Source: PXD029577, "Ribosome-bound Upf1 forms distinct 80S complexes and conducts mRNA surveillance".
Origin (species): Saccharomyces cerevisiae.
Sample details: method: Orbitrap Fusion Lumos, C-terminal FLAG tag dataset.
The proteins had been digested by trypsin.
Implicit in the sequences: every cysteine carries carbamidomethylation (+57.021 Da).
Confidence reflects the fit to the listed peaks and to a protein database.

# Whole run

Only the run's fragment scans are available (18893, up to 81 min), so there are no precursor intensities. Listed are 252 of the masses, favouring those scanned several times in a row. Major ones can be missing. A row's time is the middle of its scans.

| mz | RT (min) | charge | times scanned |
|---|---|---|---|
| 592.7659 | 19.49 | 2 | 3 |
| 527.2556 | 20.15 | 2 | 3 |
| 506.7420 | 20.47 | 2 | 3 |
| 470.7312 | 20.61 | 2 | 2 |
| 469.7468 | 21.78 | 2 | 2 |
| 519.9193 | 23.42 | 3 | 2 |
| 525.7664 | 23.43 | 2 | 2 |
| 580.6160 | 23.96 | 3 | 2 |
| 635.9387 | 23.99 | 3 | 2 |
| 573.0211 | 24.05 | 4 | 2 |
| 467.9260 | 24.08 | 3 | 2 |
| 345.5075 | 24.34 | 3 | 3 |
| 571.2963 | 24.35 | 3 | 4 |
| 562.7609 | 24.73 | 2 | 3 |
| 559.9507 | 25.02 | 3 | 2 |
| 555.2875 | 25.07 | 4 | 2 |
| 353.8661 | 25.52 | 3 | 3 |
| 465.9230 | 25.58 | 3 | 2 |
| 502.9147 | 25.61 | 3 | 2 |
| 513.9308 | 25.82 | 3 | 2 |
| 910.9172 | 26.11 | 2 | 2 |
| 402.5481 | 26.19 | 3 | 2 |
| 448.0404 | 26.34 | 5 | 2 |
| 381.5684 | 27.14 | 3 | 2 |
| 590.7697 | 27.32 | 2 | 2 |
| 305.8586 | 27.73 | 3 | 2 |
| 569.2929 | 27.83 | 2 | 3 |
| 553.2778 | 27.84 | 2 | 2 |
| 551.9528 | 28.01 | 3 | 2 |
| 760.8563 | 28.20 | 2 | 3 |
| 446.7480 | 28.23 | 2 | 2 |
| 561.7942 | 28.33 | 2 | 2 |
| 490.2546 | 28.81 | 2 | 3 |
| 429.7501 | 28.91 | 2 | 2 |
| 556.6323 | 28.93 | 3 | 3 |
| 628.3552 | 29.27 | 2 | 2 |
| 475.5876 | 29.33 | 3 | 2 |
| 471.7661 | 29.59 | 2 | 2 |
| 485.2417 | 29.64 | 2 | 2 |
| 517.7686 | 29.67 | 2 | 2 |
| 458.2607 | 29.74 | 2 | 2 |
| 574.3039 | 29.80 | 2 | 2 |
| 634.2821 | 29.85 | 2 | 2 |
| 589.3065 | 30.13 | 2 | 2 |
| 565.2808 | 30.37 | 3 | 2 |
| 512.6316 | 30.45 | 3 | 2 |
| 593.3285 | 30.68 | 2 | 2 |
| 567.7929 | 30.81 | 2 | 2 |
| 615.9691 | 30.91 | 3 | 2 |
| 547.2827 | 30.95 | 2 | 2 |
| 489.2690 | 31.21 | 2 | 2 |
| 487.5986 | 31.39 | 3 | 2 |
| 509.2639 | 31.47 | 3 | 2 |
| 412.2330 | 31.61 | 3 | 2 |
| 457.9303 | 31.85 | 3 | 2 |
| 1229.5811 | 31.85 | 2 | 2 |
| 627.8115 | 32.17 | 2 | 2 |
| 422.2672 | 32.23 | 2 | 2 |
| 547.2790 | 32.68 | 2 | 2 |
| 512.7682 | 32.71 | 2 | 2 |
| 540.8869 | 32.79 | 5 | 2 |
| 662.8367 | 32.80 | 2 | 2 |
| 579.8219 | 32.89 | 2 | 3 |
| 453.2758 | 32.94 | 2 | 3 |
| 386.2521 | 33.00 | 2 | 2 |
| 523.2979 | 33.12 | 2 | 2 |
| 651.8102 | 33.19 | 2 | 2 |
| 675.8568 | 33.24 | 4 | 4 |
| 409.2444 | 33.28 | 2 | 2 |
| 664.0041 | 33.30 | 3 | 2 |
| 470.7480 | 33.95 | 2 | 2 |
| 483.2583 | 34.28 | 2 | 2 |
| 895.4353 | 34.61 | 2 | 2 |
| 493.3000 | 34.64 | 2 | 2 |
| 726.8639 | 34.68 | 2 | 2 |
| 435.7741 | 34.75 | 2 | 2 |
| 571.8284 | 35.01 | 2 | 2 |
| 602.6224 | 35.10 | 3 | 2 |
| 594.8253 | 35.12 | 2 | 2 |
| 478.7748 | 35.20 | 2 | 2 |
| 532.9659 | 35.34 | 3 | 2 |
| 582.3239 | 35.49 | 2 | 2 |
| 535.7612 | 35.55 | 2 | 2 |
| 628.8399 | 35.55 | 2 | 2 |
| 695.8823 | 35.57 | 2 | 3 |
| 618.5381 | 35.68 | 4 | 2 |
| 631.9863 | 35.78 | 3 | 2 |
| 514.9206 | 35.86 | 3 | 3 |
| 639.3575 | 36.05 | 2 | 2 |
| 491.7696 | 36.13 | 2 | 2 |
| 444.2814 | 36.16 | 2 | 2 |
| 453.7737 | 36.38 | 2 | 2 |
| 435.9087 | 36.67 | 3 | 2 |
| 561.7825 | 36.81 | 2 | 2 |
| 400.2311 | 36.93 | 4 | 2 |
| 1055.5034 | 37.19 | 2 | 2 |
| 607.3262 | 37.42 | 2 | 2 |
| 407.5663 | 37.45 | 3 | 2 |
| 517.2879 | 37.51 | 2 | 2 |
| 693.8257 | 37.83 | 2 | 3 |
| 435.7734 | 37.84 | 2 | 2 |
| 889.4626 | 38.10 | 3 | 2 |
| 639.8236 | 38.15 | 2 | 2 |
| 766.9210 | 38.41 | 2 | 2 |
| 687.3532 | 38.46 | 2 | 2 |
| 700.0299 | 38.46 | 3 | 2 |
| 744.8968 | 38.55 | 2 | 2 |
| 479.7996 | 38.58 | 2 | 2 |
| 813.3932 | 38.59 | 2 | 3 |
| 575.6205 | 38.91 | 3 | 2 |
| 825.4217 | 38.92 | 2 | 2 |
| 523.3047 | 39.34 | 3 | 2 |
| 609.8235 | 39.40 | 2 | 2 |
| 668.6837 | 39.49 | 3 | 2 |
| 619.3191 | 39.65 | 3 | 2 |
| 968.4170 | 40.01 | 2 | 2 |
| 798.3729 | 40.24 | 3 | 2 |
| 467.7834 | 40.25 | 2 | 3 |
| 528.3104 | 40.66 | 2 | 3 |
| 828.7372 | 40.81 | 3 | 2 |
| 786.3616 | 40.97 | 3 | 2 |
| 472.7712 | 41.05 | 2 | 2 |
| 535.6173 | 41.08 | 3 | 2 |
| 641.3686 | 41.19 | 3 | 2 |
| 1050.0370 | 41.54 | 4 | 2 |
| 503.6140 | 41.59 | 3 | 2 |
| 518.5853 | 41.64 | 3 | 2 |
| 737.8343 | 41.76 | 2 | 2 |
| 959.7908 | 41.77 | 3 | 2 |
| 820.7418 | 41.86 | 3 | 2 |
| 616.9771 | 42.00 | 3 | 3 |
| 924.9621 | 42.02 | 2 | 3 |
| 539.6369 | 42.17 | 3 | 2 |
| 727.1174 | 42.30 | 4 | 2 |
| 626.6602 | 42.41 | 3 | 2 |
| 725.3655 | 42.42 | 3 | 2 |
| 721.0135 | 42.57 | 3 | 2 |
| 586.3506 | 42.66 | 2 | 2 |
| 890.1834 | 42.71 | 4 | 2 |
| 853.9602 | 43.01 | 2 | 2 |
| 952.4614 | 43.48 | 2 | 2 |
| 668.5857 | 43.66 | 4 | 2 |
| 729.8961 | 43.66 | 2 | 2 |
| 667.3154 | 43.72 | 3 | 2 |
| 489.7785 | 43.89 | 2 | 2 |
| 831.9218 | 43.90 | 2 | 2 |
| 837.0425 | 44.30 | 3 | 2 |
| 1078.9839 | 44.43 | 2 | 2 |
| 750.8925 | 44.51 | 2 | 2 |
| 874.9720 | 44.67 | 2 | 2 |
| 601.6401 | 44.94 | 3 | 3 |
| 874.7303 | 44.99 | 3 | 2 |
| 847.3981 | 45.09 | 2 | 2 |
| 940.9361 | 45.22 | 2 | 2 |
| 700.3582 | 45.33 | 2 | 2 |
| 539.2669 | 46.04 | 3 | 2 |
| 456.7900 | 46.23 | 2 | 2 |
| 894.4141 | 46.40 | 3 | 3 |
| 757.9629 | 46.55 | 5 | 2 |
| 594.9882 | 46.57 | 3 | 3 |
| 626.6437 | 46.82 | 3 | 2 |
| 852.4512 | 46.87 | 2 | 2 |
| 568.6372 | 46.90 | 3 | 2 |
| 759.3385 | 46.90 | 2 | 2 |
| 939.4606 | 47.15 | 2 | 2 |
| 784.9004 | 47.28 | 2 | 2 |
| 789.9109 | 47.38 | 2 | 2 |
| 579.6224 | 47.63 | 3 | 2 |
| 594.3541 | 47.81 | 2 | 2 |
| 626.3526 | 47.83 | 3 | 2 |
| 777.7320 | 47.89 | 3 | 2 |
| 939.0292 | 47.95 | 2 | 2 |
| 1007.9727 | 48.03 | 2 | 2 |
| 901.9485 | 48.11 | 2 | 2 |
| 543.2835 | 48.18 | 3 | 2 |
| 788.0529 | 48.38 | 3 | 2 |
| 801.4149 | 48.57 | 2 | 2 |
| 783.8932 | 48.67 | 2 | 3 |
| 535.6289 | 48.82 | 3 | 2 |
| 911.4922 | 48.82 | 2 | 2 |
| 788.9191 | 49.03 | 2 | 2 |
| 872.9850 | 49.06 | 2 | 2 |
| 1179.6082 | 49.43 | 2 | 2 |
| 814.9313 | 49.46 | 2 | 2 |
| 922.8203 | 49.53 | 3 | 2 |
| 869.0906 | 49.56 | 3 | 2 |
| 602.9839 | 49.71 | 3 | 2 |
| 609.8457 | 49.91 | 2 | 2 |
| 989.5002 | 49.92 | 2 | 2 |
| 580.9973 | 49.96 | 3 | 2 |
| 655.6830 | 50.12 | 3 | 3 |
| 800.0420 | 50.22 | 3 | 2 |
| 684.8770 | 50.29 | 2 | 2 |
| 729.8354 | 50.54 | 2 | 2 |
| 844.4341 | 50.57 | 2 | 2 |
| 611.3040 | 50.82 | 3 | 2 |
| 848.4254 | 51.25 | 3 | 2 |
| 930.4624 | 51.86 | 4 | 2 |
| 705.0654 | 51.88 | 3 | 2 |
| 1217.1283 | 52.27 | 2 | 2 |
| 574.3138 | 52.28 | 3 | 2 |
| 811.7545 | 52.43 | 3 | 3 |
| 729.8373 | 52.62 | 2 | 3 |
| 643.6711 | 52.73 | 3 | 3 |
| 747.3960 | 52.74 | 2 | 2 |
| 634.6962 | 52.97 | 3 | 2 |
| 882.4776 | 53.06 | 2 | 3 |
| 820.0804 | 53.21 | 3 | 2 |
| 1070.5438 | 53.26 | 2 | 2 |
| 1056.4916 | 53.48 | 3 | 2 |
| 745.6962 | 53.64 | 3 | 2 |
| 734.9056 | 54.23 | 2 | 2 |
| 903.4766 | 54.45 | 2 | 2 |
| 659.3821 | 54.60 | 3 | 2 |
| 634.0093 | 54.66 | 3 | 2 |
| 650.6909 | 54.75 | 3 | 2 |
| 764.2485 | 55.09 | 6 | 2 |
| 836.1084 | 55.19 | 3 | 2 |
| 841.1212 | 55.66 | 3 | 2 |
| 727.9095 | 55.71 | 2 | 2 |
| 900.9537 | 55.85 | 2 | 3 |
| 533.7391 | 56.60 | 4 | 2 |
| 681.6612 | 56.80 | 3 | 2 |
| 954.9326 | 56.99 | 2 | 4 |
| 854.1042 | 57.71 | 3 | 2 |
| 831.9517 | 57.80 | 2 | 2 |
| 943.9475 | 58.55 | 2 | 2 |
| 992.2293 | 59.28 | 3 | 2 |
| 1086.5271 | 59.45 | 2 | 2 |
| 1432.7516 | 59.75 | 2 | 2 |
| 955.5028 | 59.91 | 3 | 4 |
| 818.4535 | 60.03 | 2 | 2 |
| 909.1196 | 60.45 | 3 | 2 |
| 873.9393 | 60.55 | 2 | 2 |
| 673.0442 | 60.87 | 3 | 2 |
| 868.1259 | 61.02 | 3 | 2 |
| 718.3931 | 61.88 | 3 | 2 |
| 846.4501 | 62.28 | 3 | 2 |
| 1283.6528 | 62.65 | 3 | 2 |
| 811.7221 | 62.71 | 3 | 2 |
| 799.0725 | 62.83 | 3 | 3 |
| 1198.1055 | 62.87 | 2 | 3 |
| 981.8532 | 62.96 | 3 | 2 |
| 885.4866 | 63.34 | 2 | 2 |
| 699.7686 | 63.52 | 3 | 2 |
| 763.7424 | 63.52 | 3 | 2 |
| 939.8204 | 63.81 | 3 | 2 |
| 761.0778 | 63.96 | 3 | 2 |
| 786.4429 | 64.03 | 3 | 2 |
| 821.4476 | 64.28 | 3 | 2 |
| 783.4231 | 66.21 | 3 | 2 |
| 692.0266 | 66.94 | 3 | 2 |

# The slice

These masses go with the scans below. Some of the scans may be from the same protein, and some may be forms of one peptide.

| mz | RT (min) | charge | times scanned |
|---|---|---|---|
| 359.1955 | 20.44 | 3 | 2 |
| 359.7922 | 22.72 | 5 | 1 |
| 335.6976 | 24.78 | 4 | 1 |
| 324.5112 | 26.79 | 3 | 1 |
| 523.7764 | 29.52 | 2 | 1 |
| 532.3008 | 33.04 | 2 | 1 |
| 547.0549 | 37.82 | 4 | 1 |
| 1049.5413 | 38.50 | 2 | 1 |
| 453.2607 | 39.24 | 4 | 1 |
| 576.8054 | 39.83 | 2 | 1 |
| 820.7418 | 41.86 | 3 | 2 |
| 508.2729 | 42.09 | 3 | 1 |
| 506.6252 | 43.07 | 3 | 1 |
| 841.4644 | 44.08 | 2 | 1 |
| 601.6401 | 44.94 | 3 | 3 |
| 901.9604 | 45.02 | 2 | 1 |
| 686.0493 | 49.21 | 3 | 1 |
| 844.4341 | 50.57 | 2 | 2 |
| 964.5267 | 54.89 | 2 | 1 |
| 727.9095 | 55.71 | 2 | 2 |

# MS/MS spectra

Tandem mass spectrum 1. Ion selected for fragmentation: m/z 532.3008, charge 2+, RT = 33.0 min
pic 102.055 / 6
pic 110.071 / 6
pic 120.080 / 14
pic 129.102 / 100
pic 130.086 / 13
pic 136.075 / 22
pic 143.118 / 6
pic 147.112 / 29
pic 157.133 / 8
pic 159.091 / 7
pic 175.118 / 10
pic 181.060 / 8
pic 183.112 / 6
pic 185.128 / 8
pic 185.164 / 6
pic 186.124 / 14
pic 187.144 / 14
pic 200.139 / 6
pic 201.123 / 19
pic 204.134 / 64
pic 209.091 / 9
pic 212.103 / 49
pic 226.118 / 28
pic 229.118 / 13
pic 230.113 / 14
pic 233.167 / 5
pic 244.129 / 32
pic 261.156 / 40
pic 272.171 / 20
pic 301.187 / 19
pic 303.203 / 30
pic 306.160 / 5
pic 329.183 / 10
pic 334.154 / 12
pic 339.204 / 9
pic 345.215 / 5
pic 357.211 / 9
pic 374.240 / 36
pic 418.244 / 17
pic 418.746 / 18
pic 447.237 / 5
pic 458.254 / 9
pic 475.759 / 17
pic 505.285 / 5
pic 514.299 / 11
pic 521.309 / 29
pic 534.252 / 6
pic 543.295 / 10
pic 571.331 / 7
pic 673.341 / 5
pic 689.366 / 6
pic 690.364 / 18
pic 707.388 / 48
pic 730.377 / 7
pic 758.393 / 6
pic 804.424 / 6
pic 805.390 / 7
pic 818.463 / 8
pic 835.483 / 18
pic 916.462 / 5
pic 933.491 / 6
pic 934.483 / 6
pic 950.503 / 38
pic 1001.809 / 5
Annotation:
y1 +K 147.112
y2 +N 261.156
y3 +L 374.240
y4 +F 521.309
y5 +W 707.388
y6 +K 835.483
y6++ 418.244
y7 +D 950.503
y7++ 475.759
b2 +ID 229.118
b3 +K 357.211
b4 +W 543.295
b5 +F 690.364
y1-H2O 129.102
y1-NH3 130.086
y2-NH3 244.129
y6-NH3 818.463
y7-NH3 933.491
b3-H2O 339.204
b5-NH3 673.341
a2 201.123
int. WF-CO 306.160
int. WF 334.154
int. WFL 447.237
F immonium 120.080
W immonium 159.091
Proposed peptide: IDKWFLNK (confidence 99%)
From: Multifunctional protein URA2 (URA2, P07259)

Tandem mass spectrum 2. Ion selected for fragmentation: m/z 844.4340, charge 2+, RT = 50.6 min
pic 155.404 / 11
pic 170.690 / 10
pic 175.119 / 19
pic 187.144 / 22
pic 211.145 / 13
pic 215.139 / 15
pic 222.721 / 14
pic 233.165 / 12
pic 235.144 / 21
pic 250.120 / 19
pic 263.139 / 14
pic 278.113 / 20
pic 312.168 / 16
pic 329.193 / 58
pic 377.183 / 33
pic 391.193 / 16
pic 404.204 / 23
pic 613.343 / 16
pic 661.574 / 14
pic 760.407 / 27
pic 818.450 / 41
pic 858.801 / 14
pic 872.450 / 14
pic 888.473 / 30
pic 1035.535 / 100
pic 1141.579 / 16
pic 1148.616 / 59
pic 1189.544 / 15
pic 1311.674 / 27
Annotation:
y1 +R 175.119
y3 +PG 329.193
y6 +GNI 613.343
y7 +F 760.407
y8 +Q 888.473
y9 +F 1035.535
y10 +I 1148.616
y11 +Y 1311.674
b2 +VY 263.139
b3 +N 377.183
y3-NH3 312.168
a2 235.144
int. IP 211.145
int. YN-CO 250.120
int. YN 278.113
Proposed peptide: VYNYIFQFGNIPGR (confidence 99%)
From: Serine/threonine-protein kinase KDX1 (KDX1, P36005)

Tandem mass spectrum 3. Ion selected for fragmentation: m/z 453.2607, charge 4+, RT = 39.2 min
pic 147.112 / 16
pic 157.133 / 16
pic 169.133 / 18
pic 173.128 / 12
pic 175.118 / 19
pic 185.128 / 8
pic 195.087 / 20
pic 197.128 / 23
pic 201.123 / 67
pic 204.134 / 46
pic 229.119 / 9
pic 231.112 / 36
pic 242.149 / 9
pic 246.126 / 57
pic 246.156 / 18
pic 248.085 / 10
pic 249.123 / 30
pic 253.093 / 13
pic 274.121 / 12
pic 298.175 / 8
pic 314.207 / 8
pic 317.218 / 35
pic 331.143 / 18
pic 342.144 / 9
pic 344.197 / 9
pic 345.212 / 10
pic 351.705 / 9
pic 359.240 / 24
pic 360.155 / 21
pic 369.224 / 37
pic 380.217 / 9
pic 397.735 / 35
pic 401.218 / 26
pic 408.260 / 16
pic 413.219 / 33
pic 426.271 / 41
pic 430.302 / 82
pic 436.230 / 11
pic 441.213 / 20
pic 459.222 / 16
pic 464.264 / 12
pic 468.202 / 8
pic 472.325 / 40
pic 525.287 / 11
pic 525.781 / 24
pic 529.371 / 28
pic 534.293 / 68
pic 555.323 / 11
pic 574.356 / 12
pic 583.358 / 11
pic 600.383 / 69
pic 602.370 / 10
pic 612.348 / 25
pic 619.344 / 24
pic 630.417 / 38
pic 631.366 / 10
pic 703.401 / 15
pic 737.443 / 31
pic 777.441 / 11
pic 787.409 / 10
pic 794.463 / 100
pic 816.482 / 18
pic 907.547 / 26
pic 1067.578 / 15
Annotation:
y1 +R 175.118
y2 +A 246.156
y3 +I 359.240
y4 +L 472.325
y5 +Q 600.383
y6 +H 737.443
y6++ 369.224
y7 +G 794.463
y7++ 397.735
y8 +L 907.547
y9 +C 1067.578
y9++ 534.293
y11++ +GI 619.344
b4 426.271
y5-NH3 583.358
y7-NH3 777.441
y9-NH3++ 525.781
b4-H2O 408.260
b6-H2O 612.348
int. IA-CO 157.133
int. PV-CO 169.133
int. IA 185.128
int. GH 195.087
int. PV 197.128
int. QL 242.149
int. IC-CO 246.126
int. IC 274.121
int. TPV 298.175
int. GIC 331.143
int. PVF 344.197
int. PVFG 401.218
int. LGHQ 436.230
int. CLGH 468.202
Proposed peptide: KTPVFGICLGHQLIAR (confidence 99%)
From: Multifunctional protein URA2 (URA2, P07259)

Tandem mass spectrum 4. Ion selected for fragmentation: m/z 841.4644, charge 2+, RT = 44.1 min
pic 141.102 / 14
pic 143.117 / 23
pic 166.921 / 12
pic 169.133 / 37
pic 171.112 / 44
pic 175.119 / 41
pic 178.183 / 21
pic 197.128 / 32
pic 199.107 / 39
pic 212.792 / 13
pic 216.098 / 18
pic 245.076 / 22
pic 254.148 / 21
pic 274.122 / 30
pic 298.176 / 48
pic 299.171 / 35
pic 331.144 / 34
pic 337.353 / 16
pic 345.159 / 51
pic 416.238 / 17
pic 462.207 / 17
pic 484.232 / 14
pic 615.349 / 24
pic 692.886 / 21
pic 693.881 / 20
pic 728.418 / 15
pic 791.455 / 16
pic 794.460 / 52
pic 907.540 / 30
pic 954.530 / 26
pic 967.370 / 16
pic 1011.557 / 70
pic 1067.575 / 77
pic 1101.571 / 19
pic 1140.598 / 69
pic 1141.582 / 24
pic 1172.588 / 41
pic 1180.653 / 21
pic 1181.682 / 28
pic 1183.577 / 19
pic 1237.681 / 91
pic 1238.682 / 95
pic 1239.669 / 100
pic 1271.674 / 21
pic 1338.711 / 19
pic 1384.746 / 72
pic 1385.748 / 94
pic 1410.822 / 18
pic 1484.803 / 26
Compared with scan 3, the neutral mass is about 128.10 Da lighter. Recurring here: that scan's y1, y7, y8 and y9. Moved by the same mass: that scan's b4 to 298.176 (b3 here).
Annotation:
y1 +R 175.119
y7 794.460
y8 +L 907.540
y9 +C 1067.575
y10 +I 1180.653
y11 +G 1237.681
y12 +F 1384.746
b2 +TP 199.107
b3 +V 298.176
b6 +FGI 615.349
a2 171.112
int. GIC 331.144
y11 iso1 1238.682
y12 iso1 1385.748
Proposed peptide: TPVFGICLGHQLIAR (confidence 99%)
From: Multifunctional protein URA2 (URA2, P07259)

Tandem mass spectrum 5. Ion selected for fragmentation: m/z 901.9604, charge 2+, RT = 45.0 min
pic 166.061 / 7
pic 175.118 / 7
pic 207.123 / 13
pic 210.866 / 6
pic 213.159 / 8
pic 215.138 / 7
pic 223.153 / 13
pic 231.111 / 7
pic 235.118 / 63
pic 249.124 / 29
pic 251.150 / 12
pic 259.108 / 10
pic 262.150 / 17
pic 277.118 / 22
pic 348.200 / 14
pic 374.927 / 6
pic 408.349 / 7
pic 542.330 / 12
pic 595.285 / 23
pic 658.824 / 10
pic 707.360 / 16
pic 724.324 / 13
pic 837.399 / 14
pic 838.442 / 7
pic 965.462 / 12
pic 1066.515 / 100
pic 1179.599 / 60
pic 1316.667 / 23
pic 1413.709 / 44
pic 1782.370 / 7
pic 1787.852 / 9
Annotation:
y1 +R 175.118
y2 +S 262.150
y5 +GFE 595.285
y6 +E 724.324
y7 +L 837.399
y8 +Q 965.462
y9 +T 1066.515
y10 +I 1179.599
y11 +H 1316.667
y11++ 658.824
y12 +P 1413.709
y12++ 707.360
b2 +EF 277.118
b7 838.442
b2-H2O 259.108
a2 249.124
int. PH-CO 207.123
int. IT 215.138
int. HI-CO 223.153
int. PH 235.118
int. HI 251.150
int. LPH 348.200
Proposed peptide: EFLPHITQLEGFESR (confidence 99%)
From: DNA-directed RNA polymerase II subunit RPB2 (RPB2, P08518)

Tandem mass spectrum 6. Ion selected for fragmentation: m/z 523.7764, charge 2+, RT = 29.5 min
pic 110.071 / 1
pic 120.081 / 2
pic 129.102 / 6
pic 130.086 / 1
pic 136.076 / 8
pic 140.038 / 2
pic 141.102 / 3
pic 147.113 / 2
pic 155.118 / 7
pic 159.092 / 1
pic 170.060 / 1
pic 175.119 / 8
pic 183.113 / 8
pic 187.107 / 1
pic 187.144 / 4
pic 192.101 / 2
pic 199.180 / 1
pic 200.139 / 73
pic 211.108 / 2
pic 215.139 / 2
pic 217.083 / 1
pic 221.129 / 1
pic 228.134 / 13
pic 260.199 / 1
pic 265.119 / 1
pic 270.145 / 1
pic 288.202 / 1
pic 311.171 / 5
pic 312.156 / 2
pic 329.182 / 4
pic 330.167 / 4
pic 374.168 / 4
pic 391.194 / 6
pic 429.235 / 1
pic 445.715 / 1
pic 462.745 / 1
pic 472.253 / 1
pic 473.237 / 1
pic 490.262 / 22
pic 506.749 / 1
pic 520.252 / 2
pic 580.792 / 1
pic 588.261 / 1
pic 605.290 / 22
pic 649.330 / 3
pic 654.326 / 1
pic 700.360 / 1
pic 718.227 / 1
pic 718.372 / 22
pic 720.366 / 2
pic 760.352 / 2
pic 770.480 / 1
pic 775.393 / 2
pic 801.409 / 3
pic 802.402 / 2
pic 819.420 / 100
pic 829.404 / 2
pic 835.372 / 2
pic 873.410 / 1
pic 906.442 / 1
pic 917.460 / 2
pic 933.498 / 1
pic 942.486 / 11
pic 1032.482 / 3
Annotation:
y1 +R 175.119
y3 +SE 391.194
y4 +V 490.262
y5 +D 605.290
y6 +L 718.372
y7 +T 819.420
b2 +NI 228.134
b3 +T 329.182
y3-NH3 374.168
y4-H2O 472.253
y4-NH3 473.237
y5-NH3 588.261
y6-H2O 700.360
y7-H2O 801.409
y7-NH3 802.402
b2-NH3 211.108
b3-H2O 311.171
b3-NH3 312.156
a2 200.139
int. VS 187.107
int. IT-CO 187.144
int. IT 215.139
int. SE 217.083
int. TLD 330.167
int. TLDV 429.235
Proposed peptide: NITLDVSER (confidence 99%)
From: Multifunctional protein URA2 (URA2, P07259)

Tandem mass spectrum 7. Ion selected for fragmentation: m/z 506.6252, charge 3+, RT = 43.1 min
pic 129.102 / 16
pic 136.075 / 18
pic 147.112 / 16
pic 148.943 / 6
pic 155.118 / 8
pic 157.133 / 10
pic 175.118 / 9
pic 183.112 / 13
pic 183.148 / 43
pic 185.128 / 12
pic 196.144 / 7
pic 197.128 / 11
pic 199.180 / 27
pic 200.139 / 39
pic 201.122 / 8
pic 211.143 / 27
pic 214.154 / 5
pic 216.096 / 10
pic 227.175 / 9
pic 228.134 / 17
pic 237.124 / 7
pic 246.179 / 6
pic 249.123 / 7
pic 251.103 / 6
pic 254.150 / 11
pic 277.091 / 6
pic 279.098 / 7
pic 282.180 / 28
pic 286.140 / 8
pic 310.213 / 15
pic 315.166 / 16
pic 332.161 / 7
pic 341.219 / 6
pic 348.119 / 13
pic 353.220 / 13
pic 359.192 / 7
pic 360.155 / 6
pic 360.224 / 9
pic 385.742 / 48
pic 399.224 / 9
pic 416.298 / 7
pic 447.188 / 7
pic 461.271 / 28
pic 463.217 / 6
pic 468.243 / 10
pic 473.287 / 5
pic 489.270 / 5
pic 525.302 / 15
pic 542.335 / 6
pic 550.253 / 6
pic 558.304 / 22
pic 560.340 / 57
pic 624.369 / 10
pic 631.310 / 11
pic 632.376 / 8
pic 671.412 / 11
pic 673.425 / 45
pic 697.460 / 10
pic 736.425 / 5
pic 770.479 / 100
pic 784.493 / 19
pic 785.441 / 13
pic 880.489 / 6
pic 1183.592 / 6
Annotation:
y1 +K 147.112
y2 +V 246.179
y3 +N 360.224
y4 +T 461.271
y5 +V 560.340
y6 +L 673.425
y7 +P 770.479
y7++ 385.742
b2 +LA 185.128
b4 +VD 399.224
y1-H2O 129.102
y5-H2O 542.335
b6-H2O 631.310
a2 157.133
int. AVD 286.140
int. VPL 310.213
int. VTN 315.166
int. PLVTN 525.302
int. PLVTNV 624.369
Y immonium 136.075
Proposed peptide: LAVDYSVPLVTNVK (confidence 99%)
From: Multifunctional protein URA2 (URA2, P07259)

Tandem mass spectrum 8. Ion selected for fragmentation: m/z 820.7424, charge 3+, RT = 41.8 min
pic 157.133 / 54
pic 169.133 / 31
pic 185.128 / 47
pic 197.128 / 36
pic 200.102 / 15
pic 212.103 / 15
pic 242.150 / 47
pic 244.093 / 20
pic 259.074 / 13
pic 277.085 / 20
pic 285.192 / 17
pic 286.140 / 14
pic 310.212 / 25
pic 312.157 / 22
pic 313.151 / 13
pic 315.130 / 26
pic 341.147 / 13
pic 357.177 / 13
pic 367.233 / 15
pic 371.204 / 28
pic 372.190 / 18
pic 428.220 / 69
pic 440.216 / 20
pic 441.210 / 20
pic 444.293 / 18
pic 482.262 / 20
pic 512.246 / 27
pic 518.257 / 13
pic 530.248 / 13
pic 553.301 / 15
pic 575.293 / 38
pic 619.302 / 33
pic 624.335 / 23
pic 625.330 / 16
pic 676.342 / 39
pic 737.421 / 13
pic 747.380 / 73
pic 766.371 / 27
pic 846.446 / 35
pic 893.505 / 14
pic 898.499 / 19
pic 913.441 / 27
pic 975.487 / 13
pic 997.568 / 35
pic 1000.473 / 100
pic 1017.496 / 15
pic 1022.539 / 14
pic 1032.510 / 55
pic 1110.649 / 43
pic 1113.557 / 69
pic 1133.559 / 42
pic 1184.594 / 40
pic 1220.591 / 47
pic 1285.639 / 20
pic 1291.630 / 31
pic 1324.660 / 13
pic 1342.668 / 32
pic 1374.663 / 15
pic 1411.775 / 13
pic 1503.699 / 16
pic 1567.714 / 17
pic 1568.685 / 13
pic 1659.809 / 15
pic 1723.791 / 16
Annotation:
y3 +HSK 371.204
y5 +FG 575.293
y6 +T 676.342
y7 +A 747.380
y8 +V 846.446
y9 +E 975.487
y10 +G 1032.510
y11 +T 1133.559
y12 +S 1220.591
y13 +A 1291.630
y15 +EM[Oxidation] 1567.714
y17 +GV 1723.791
b2 +LA 185.128
b3 +G 242.150
b7 624.335
b8 +L 737.421
b10 +GV 893.505
b11 +E 1022.539
y14-CH4SO 1374.663
y15-CH4SO 1503.699
a2 157.133
int. PV-CO 169.133
int. PV 197.128
int. AGA 200.102
int. GAD 244.093
int. EM[Oxidation]-H2O 259.074
int. EM[Oxidation] 277.085
int. GVE 286.140
int. PVL 310.212
int. DPV 312.157
int. AGAD 315.130
int. GADP 341.147
int. GEVA 357.177
int. PVLG 367.233
Proposed peptide: LAGADPVLGVEM[Oxidation]ASTGEVATFGHSK (confidence 99%)
From: Multifunctional protein URA2 (URA2, P07259)

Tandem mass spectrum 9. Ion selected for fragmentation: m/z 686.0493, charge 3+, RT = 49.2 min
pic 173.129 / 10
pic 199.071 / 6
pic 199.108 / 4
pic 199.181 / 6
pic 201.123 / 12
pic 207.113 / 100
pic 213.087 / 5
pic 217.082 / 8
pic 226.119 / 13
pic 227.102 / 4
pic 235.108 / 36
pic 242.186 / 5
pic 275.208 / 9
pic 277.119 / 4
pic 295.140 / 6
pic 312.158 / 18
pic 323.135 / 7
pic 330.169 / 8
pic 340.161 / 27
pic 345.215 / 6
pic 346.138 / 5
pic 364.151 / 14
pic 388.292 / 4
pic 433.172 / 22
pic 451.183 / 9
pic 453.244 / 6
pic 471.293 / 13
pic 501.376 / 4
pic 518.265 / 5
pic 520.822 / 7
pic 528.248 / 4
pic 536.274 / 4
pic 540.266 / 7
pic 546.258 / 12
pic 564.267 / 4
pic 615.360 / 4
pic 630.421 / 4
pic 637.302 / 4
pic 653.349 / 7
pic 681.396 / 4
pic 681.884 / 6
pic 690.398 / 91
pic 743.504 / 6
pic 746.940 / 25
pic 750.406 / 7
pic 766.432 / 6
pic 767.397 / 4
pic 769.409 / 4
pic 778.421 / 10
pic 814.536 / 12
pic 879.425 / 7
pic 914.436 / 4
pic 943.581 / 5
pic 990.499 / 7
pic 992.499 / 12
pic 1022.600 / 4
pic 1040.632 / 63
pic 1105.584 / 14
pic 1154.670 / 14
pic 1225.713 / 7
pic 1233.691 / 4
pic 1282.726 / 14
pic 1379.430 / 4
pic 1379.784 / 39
Annotation:
y2 +KK 275.208
y3 +L 388.292
y4 +L 501.376
y5 +E 630.421
y6 +L 743.504
y7 +A 814.536
y8 +E 943.581
y9 +P 1040.632
y9++ 520.822
y10 +N 1154.670
y11 +A 1225.713
y12 +G 1282.726
y13 +P 1379.784
y13++ 690.398
y14++ +L 746.940
b2 +SF 235.108
b3 +E 364.151
b4 +S 451.183
b5 +I 564.267
y13-H2O++ 681.396
y13-NH3++ 681.884
b3-H2O 346.138
b4-H2O 433.172
b5-H2O 546.258
a2 207.113
a5 536.274
int. SI-CO 173.129
int. ES-H2O 199.071
int. PE-CO 199.108
int. SI 201.123
int. ES 217.082
int. PGA 226.119
int. PE 227.102
int. LK 242.186
int. FE 277.119
int. ESI-H2O 312.158
int. ESI 330.169
int. PGAN 340.161
int. PEALE 540.266
int. PEALEL 653.349
Proposed peptide: SFESILPGANPEALELLKK (confidence 99%)
From: Serine/threonine-protein kinase KDX1 (KDX1, P36005)

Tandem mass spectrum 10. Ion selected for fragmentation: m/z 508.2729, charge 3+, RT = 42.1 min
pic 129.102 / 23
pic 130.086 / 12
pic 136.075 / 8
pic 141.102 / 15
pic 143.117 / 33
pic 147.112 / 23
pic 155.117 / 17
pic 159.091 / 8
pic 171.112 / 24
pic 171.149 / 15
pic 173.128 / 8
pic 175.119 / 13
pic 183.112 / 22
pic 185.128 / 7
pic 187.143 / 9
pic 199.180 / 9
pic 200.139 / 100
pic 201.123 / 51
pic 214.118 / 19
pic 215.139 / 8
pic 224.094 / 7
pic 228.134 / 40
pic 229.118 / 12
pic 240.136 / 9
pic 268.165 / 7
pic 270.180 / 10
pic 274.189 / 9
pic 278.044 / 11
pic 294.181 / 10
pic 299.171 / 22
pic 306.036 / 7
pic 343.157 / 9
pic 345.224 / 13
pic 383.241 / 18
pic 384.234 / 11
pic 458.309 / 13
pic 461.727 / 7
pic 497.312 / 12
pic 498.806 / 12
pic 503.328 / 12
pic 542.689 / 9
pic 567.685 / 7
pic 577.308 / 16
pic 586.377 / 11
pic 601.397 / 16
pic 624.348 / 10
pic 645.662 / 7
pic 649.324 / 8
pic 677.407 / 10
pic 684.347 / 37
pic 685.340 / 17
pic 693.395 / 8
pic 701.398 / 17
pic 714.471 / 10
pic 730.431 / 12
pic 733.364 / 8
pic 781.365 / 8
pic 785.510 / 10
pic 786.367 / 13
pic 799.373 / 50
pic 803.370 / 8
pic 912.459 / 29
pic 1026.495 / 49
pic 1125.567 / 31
Annotation:
y1 +K 147.112
y3 +HV 383.241
y5 +WD 684.347
y6 +D 799.373
y7 +L 912.459
y8 +N 1026.495
y9 +V 1125.567
b2 +NL 228.134
b3 +A 299.171
b5 +VV 497.312
y1-H2O 129.102
y1-NH3 130.086
y6-H2O 781.365
a2 200.139
int. AV-CO 143.117
int. AV 171.112
int. LA 185.128
int. LD-CO 201.123
int. VN 214.118
int. LD 229.118
int. AVV 270.180
W immonium 159.091
Proposed peptide: NLAVVNLDWDHVK (confidence 99%)
From: Pre-rRNA-processing protein ESF1 (ESF1, Q06344)

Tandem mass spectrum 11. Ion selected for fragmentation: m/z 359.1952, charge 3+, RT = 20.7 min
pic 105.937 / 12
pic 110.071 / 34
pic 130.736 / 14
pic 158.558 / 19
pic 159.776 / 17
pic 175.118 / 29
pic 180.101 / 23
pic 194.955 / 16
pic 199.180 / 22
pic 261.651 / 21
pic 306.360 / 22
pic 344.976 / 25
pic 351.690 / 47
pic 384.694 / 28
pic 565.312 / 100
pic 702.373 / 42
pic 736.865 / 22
Annotation:
y1 +R 175.118
y4 +YQV 565.312
y5 +H 702.373
y5++ 351.690
a2 199.180
H immonium 110.071
Proposed peptide: LLM[Oxidation]HYQVR (confidence 90%)
From: Multifunctional protein URA2 (URA2, P07259)

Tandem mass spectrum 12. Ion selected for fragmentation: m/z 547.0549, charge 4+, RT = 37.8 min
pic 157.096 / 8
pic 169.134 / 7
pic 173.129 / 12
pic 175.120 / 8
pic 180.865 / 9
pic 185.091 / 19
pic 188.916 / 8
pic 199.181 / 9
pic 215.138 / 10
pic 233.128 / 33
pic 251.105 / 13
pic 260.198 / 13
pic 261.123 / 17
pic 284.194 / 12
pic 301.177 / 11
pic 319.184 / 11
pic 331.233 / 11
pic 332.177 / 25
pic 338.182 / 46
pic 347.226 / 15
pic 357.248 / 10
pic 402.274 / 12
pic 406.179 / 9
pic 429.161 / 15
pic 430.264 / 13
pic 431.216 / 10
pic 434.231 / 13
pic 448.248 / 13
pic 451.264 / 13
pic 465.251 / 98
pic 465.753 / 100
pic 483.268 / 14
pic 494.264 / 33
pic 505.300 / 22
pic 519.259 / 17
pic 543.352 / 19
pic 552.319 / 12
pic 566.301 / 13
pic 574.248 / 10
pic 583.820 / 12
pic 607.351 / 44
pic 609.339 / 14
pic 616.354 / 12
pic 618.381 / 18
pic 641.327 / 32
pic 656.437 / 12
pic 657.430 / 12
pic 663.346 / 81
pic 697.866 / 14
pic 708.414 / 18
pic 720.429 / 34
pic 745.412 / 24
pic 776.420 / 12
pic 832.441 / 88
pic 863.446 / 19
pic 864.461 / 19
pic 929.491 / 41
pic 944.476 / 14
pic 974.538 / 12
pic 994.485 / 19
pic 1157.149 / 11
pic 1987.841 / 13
Annotation:
y3 +TVK 347.226
y4 +M[Oxidation] 494.264
y5 +I 607.351
y6 +L 720.429
b3 +SIH 338.182
b4 +I 451.264
b5 +T 552.319
b6 +G 609.339
b7 +V 708.414
b11++ 583.820
b12++ +D 641.327
b13++ +L 697.866
y4-CH4SO 430.264
y5-CH4SO 543.352
y6-CH4SO 656.437
y10-NH3++ 566.301
a2 173.129
Proposed peptide: SIHITGVSNKEDLALIM[Oxidation]TVK (confidence 99%)
From: Multifunctional protein URA2 (URA2, P07259)

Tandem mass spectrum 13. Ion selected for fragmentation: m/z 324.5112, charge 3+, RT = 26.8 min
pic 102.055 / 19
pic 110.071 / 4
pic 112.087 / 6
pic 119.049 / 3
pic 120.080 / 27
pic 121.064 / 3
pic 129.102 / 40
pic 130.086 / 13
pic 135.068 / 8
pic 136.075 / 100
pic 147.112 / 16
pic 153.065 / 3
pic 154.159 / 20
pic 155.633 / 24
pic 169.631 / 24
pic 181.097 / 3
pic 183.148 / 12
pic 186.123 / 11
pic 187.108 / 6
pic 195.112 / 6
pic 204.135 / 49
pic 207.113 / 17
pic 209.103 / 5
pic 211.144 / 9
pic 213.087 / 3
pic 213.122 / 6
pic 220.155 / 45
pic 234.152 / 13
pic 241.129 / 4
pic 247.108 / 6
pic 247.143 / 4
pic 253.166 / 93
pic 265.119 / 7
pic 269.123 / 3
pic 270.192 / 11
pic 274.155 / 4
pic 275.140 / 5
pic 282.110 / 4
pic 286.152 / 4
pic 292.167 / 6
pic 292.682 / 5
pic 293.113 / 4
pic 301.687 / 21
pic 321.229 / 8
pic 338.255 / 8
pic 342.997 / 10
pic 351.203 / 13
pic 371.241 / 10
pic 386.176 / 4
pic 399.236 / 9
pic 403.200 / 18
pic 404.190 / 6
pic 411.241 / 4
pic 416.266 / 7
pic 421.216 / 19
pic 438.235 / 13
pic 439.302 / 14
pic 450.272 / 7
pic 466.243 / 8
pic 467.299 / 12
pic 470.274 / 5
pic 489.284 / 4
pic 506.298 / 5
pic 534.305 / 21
Annotation:
y1 +K 147.112
y2 +G 204.135
y3 +F 351.203
y4 +S 438.235
b2 +KY 292.167
y1-H2O 129.102
y1-NH3 130.086
y2-H2O 186.123
y2-NH3 187.108
b2-H2O 274.155
b2-NH3 275.140
b3-H2O 403.200
E immonium 102.055
F immonium 120.080
Y immonium 136.075
Proposed peptide: KYEISFGK (confidence 99%)
From: DNA-directed RNA polymerase II subunit RPB2 (RPB2, P08518)

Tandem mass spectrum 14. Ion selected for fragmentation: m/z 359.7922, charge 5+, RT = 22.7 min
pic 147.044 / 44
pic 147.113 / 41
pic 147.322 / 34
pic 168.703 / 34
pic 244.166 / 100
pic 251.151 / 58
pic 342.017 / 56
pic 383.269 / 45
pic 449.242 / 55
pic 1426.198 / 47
Annotation:
y1 +K 147.113
y2 +P 244.166
y7++ 449.242
Proposed peptide: YIHSANVLHCDLKPK (confidence 60%)
From: Serine/threonine-protein kinase KDX1 (KDX1, P36005), if the peptide is right

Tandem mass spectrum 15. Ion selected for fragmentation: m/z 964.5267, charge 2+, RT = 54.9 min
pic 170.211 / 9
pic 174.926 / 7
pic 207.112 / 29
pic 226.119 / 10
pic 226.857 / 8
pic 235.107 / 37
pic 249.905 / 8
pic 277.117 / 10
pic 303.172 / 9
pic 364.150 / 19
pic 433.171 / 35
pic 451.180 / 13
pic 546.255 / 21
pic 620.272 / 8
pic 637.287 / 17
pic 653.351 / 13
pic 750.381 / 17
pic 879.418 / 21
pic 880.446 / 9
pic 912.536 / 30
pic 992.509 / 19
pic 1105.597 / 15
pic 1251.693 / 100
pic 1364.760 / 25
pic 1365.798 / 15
Relative to scan 9, this peptide measures about 128.09 Da lighter. Recurring here: that scan's b2, b3 and b4. Shifted by that mass: that scan's y9 to 912.536 (y8 here), y13 to 1251.693 (y12 here).
Annotation:
y8 912.536
y12 1251.693
y13 +L 1364.760
b2 +SF 235.107
b3 +E 364.150
b4 +S 451.180
b4-H2O 433.171
b5-H2O 546.255
a2 207.112
int. PGA 226.119
int. FE 277.117
int. PEALEL 653.351
Proposed peptide: SFESILPGANPEALELLK (confidence 90%)
From: Serine/threonine-protein kinase KDX1 (KDX1, P36005)

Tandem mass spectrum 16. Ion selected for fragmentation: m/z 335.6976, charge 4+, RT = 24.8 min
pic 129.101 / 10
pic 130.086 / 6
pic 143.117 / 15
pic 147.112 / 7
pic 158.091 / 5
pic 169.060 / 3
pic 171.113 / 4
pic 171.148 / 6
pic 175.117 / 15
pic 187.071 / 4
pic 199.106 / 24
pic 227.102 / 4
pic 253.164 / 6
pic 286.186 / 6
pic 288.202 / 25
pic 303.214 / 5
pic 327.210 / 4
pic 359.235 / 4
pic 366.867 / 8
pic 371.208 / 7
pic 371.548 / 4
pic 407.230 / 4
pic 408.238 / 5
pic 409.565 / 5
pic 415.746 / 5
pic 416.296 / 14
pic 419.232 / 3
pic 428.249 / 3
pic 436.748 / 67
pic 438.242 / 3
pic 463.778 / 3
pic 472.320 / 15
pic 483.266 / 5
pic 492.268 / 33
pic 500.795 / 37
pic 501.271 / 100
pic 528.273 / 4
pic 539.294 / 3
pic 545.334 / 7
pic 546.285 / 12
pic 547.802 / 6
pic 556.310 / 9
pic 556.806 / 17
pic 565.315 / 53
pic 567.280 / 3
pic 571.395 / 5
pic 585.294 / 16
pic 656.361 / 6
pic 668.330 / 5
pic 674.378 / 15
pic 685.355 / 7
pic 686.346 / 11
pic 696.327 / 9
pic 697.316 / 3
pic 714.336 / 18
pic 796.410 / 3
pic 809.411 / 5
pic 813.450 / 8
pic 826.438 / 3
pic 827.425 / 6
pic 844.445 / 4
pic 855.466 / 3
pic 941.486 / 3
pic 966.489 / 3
Annotation:
y1 +K 147.112
y2 +R 303.214
y3 +L 416.296
y4 +E 545.334
y5 +E 674.378
y6++ +R 415.746
y8++ +GL 500.795
y9++ +E 565.315
y10+++ +P 409.565
y1-H2O 129.101
y1-NH3 130.086
y2-NH3 286.186
y5-H2O 656.361
y6-NH3 813.450
y6-NH3++ 407.230
y7-NH3++ 463.778
y9-H2O++ 556.310
y9-NH3++ 556.806
int. GLR 327.210
int. LREE 528.273
Proposed peptide: LPEGLREELRK (confidence 99%)
From: Multifunctional protein URA2 (URA2, P07259)

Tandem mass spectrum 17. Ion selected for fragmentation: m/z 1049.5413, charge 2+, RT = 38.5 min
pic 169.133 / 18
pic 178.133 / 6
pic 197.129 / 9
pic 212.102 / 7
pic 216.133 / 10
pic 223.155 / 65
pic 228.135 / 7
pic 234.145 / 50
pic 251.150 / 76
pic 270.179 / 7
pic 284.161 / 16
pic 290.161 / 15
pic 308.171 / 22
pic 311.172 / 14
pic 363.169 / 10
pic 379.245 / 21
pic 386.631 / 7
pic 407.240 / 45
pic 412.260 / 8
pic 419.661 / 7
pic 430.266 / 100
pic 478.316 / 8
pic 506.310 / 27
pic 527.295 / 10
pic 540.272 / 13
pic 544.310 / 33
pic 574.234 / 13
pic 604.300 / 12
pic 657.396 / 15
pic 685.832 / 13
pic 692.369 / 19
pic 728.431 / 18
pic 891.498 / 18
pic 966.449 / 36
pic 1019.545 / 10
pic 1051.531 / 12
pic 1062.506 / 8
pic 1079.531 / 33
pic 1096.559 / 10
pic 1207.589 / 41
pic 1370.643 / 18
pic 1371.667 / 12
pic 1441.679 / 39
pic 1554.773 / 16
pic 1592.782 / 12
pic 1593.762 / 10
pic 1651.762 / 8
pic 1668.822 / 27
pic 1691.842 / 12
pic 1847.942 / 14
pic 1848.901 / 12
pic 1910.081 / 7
Annotation:
y2 +SK 234.145
y4 +PV 430.266
y5 +N 544.310
y6 +L 657.396
y7 +A 728.431
y8 +Y 891.498
y9 +Q 1019.545
y14 1592.782
y15 +V 1691.842
y17 +GV 1847.942
b2 +HL 251.150
b3 +G 308.171
b4 +V 407.240
b5 +V 506.310
b7 +GE 692.369
b9 +CN 966.449
b10 +I 1079.531
b10++ 540.272
b11 +Q 1207.589
b11++ 604.300
b12 +Y 1370.643
b12++ 685.832
b13 +A 1441.679
b14 +L 1554.773
b15 +N 1668.822
y2-H2O 216.133
y4-H2O 412.260
b3-H2O 290.161
b10-NH3 1062.506
a2 223.155
a4 379.245
a5 478.316
a10 1051.531
int. PV-CO 169.133
int. PV 197.129
int. NP 212.102
int. NI 228.135
int. PVS 284.161
int. NPV 311.172
int. QYA 363.169
Proposed peptide: HLGVVGECNIQYALNPVSK (confidence 99%)
From: Multifunctional protein URA2 (URA2, P07259)

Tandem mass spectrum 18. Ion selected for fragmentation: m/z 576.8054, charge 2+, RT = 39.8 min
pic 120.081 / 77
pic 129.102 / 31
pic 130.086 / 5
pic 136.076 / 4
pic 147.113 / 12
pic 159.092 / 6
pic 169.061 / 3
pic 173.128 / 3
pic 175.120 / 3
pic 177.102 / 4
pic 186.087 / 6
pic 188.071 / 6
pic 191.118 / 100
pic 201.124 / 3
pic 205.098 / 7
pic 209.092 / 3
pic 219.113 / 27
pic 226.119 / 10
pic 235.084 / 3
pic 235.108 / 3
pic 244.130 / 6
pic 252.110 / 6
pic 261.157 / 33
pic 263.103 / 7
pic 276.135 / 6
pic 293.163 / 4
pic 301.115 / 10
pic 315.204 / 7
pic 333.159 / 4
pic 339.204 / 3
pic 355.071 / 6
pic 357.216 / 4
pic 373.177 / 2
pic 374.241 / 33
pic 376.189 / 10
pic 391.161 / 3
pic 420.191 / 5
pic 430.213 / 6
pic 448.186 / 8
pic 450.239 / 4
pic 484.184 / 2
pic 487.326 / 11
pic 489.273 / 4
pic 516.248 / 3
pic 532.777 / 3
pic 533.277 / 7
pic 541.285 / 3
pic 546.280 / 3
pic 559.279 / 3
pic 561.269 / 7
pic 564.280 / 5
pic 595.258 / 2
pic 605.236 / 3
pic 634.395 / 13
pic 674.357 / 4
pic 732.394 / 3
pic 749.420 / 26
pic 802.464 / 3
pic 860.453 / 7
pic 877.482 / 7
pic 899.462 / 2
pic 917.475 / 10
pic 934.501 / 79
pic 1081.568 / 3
Annotation:
y1 +K 147.113
y2 +N 261.157
y3 +L 374.241
y4 +I 487.326
y5 +F 634.395
y6 +D 749.420
y7 +Q 877.482
y8 +G 934.501
y9 +F 1081.568
y9++ 541.285
b2 +AF 219.113
b3 +G 276.135
y1-H2O 129.102
y1-NH3 130.086
y2-NH3 244.130
y3-NH3 357.216
y6-NH3 732.394
y7-NH3 860.453
y8-NH3 917.475
y9-NH3++ 532.777
a2 191.118
int. FG-CO 177.102
int. GQ 186.087
int. FG 205.098
int. DF-CO 235.108
int. DF 263.103
int. GQD 301.115
int. FGQ 333.159
int. DFI 376.189
int. QDF 391.161
int. FGQD 448.186
int. DFIL 489.273
F immonium 120.081
Proposed peptide: AFGQDFILNK (confidence 99%)
From: Serine/threonine-protein kinase KDX1 (KDX1, P36005)

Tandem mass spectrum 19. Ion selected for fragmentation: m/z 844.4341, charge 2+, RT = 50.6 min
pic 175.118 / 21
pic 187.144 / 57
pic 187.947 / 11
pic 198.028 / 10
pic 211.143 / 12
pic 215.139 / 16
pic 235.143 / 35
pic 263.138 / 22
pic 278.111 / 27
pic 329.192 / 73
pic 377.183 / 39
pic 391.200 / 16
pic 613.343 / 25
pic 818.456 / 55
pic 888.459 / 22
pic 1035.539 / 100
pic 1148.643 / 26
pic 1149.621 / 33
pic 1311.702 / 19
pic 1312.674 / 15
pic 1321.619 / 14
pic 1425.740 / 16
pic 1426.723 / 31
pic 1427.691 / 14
Same precursor as scan 2 and at about the same time. Recurring here: scan 2's b2, b3, y1, y3, y6, y8, y9 and y11.
Annotation:
y1 +R 175.118
y3 +PG 329.192
y6 +GNI 613.343
y8 +QF 888.459
y9 +F 1035.539
y10 +I 1148.643
y11 +Y 1311.702
y12 +N 1425.740
b2 +VY 263.138
b3 +N 377.183
a2 235.143
int. IP 211.143
int. NYI 391.200
Proposed peptide: VYNYIFQFGNIPGR (confidence 99%)
From: Serine/threonine-protein kinase KDX1 (KDX1, P36005)

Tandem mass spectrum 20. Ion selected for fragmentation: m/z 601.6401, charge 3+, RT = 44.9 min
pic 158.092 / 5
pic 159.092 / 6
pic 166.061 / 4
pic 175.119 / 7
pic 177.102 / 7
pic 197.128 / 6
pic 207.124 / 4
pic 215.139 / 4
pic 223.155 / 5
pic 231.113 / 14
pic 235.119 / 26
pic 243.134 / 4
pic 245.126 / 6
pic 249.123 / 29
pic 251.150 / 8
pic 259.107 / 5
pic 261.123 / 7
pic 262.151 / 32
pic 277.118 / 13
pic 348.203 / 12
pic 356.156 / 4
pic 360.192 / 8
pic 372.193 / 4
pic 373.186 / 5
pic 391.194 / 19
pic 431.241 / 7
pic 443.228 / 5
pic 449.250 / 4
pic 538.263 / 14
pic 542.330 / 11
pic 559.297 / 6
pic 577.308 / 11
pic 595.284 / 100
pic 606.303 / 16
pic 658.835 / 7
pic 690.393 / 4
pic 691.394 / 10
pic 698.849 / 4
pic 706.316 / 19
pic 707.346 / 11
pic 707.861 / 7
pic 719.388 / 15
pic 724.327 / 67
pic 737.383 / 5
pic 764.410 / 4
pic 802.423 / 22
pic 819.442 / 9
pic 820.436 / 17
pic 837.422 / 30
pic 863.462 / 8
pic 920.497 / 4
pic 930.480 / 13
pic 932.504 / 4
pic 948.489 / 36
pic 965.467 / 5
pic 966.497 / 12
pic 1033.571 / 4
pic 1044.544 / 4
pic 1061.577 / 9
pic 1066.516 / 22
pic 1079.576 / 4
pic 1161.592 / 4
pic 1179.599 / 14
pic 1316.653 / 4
Same neutral mass as scan 5, at another charge and at about the same time. Recurring here: scan 5's y2, y5, y6, y8, y9, y10, y11 and y11++.
Annotation:
y1 +R 175.119
y2 +S 262.151
y3 +E 391.194
y4 +F 538.263
y5 +G 595.284
y6 +E 724.327
y8 +QL 965.467
y9 +T 1066.516
y10 +I 1179.599
y11 +H 1316.653
y11++ 658.835
b2 +EF 277.118
b8 966.497
b9 +L 1079.576
y1-NH3 158.092
y2-NH3 245.126
y3-H2O 373.186
y4-NH3++ 261.123
y6-H2O 706.316
y10-H2O 1161.592
y12-NH3++ 698.849
b2-H2O 259.107
b3-H2O 372.193
b5-H2O 606.303
b6-H2O 719.388
b7-H2O 820.436
b8-H2O 948.489
b9-H2O 1061.577
a2 249.123
int. IT-H2O 197.128
int. PH-CO 207.124
int. IT 215.139
int. HI-CO 223.155
int. PH 235.119
int. LE 243.134
int. HI 251.150
int. LPH 348.203
int. PHIT 449.250
int. PHITQ 577.308
int. PHITQL 690.393
Proposed peptide: EFLPHITQLEGFESR (confidence 99%)
From: DNA-directed RNA polymerase II subunit RPB2 (RPB2, P08518)

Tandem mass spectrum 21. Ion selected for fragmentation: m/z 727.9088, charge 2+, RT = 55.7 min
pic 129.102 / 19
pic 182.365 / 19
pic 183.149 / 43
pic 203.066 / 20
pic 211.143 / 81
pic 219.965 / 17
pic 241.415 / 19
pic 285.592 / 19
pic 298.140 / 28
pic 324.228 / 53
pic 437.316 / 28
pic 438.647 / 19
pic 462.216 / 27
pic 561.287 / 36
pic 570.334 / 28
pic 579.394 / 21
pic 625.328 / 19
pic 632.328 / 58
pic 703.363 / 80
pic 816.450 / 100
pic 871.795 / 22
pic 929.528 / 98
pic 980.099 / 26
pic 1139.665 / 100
Annotation:
y4 462.216
y5 +V 561.287
y6 +A 632.328
y7 +A 703.363
y8 +L 816.450
y9 +L 929.528
y11 +PL 1139.665
y11++ 570.334
b2 +DS 203.066
y1-H2O 129.102
b3-H2O 298.140
int. LP-CO 183.149
int. LP 211.143
int. LPL 324.228
Proposed peptide: DSLPLLLAAVEEGK (confidence 99%)
From: Multifunctional protein URA2 (URA2, P07259)

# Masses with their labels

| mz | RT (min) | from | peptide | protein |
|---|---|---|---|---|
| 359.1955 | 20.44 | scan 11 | LLM[Oxidation]HYQVR | URA2 |
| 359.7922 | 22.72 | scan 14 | YIHSANVLHCDLKPK (uncertain) | KDX1, if the peptide is right |
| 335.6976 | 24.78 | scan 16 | LPEGLREELRK | URA2 |
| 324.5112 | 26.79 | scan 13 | KYEISFGK | RPB2 |
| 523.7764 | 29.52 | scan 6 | NITLDVSER | URA2 |
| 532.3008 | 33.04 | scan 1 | IDKWFLNK | URA2 |
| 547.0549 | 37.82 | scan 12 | SIHITGVSNKEDLALIM[Oxidation]TVK | URA2 |
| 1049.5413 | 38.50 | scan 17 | HLGVVGECNIQYALNPVSK | URA2 |
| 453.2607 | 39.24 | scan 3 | KTPVFGICLGHQLIAR | URA2 |
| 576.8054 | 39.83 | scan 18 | AFGQDFILNK | KDX1 |
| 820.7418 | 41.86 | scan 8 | LAGADPVLGVEM[Oxidation]ASTGEVATFGHSK | URA2 |
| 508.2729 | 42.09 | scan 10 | NLAVVNLDWDHVK | ESF1 |
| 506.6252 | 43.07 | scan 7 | LAVDYSVPLVTNVK | URA2 |
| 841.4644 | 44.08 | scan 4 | TPVFGICLGHQLIAR | URA2 |
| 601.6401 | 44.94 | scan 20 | EFLPHITQLEGFESR | RPB2 |
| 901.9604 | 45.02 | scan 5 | EFLPHITQLEGFESR | RPB2 |
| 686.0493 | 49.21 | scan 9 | SFESILPGANPEALELLKK | KDX1 |
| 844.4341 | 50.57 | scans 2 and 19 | VYNYIFQFGNIPGR | KDX1 |
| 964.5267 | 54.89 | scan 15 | SFESILPGANPEALELLK | KDX1 |
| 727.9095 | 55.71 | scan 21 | DSLPLLLAAVEEGK | URA2 |

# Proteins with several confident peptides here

- Scans 1, 3, 4, 6, 7, 8, 11, 12, 16, 17 and 21: 11 peptides of Multifunctional protein URA2 (URA2, P07259). These scans cover residues 295-310, 701-719, 878-885, 1319-1343, 1463-1476, 1488-1496, 1651-1670, 1742-1755, 2080-2087 and 2098-2108 of its 2214 residues.
- Scans 2, 9, 15, 18 and 19: 4 peptides of Serine/threonine-protein kinase KDX1 (KDX1, P36005). These scans cover residues 12-21 and 265-297 of its 433 residues. Scan 14 may belong here too.
- Scans 5, 13 and 20: 2 peptides of DNA-directed RNA polymerase II subunit RPB2 (RPB2, P08518). These scans cover residues 87-94 and 359-373 of its 1224 residues.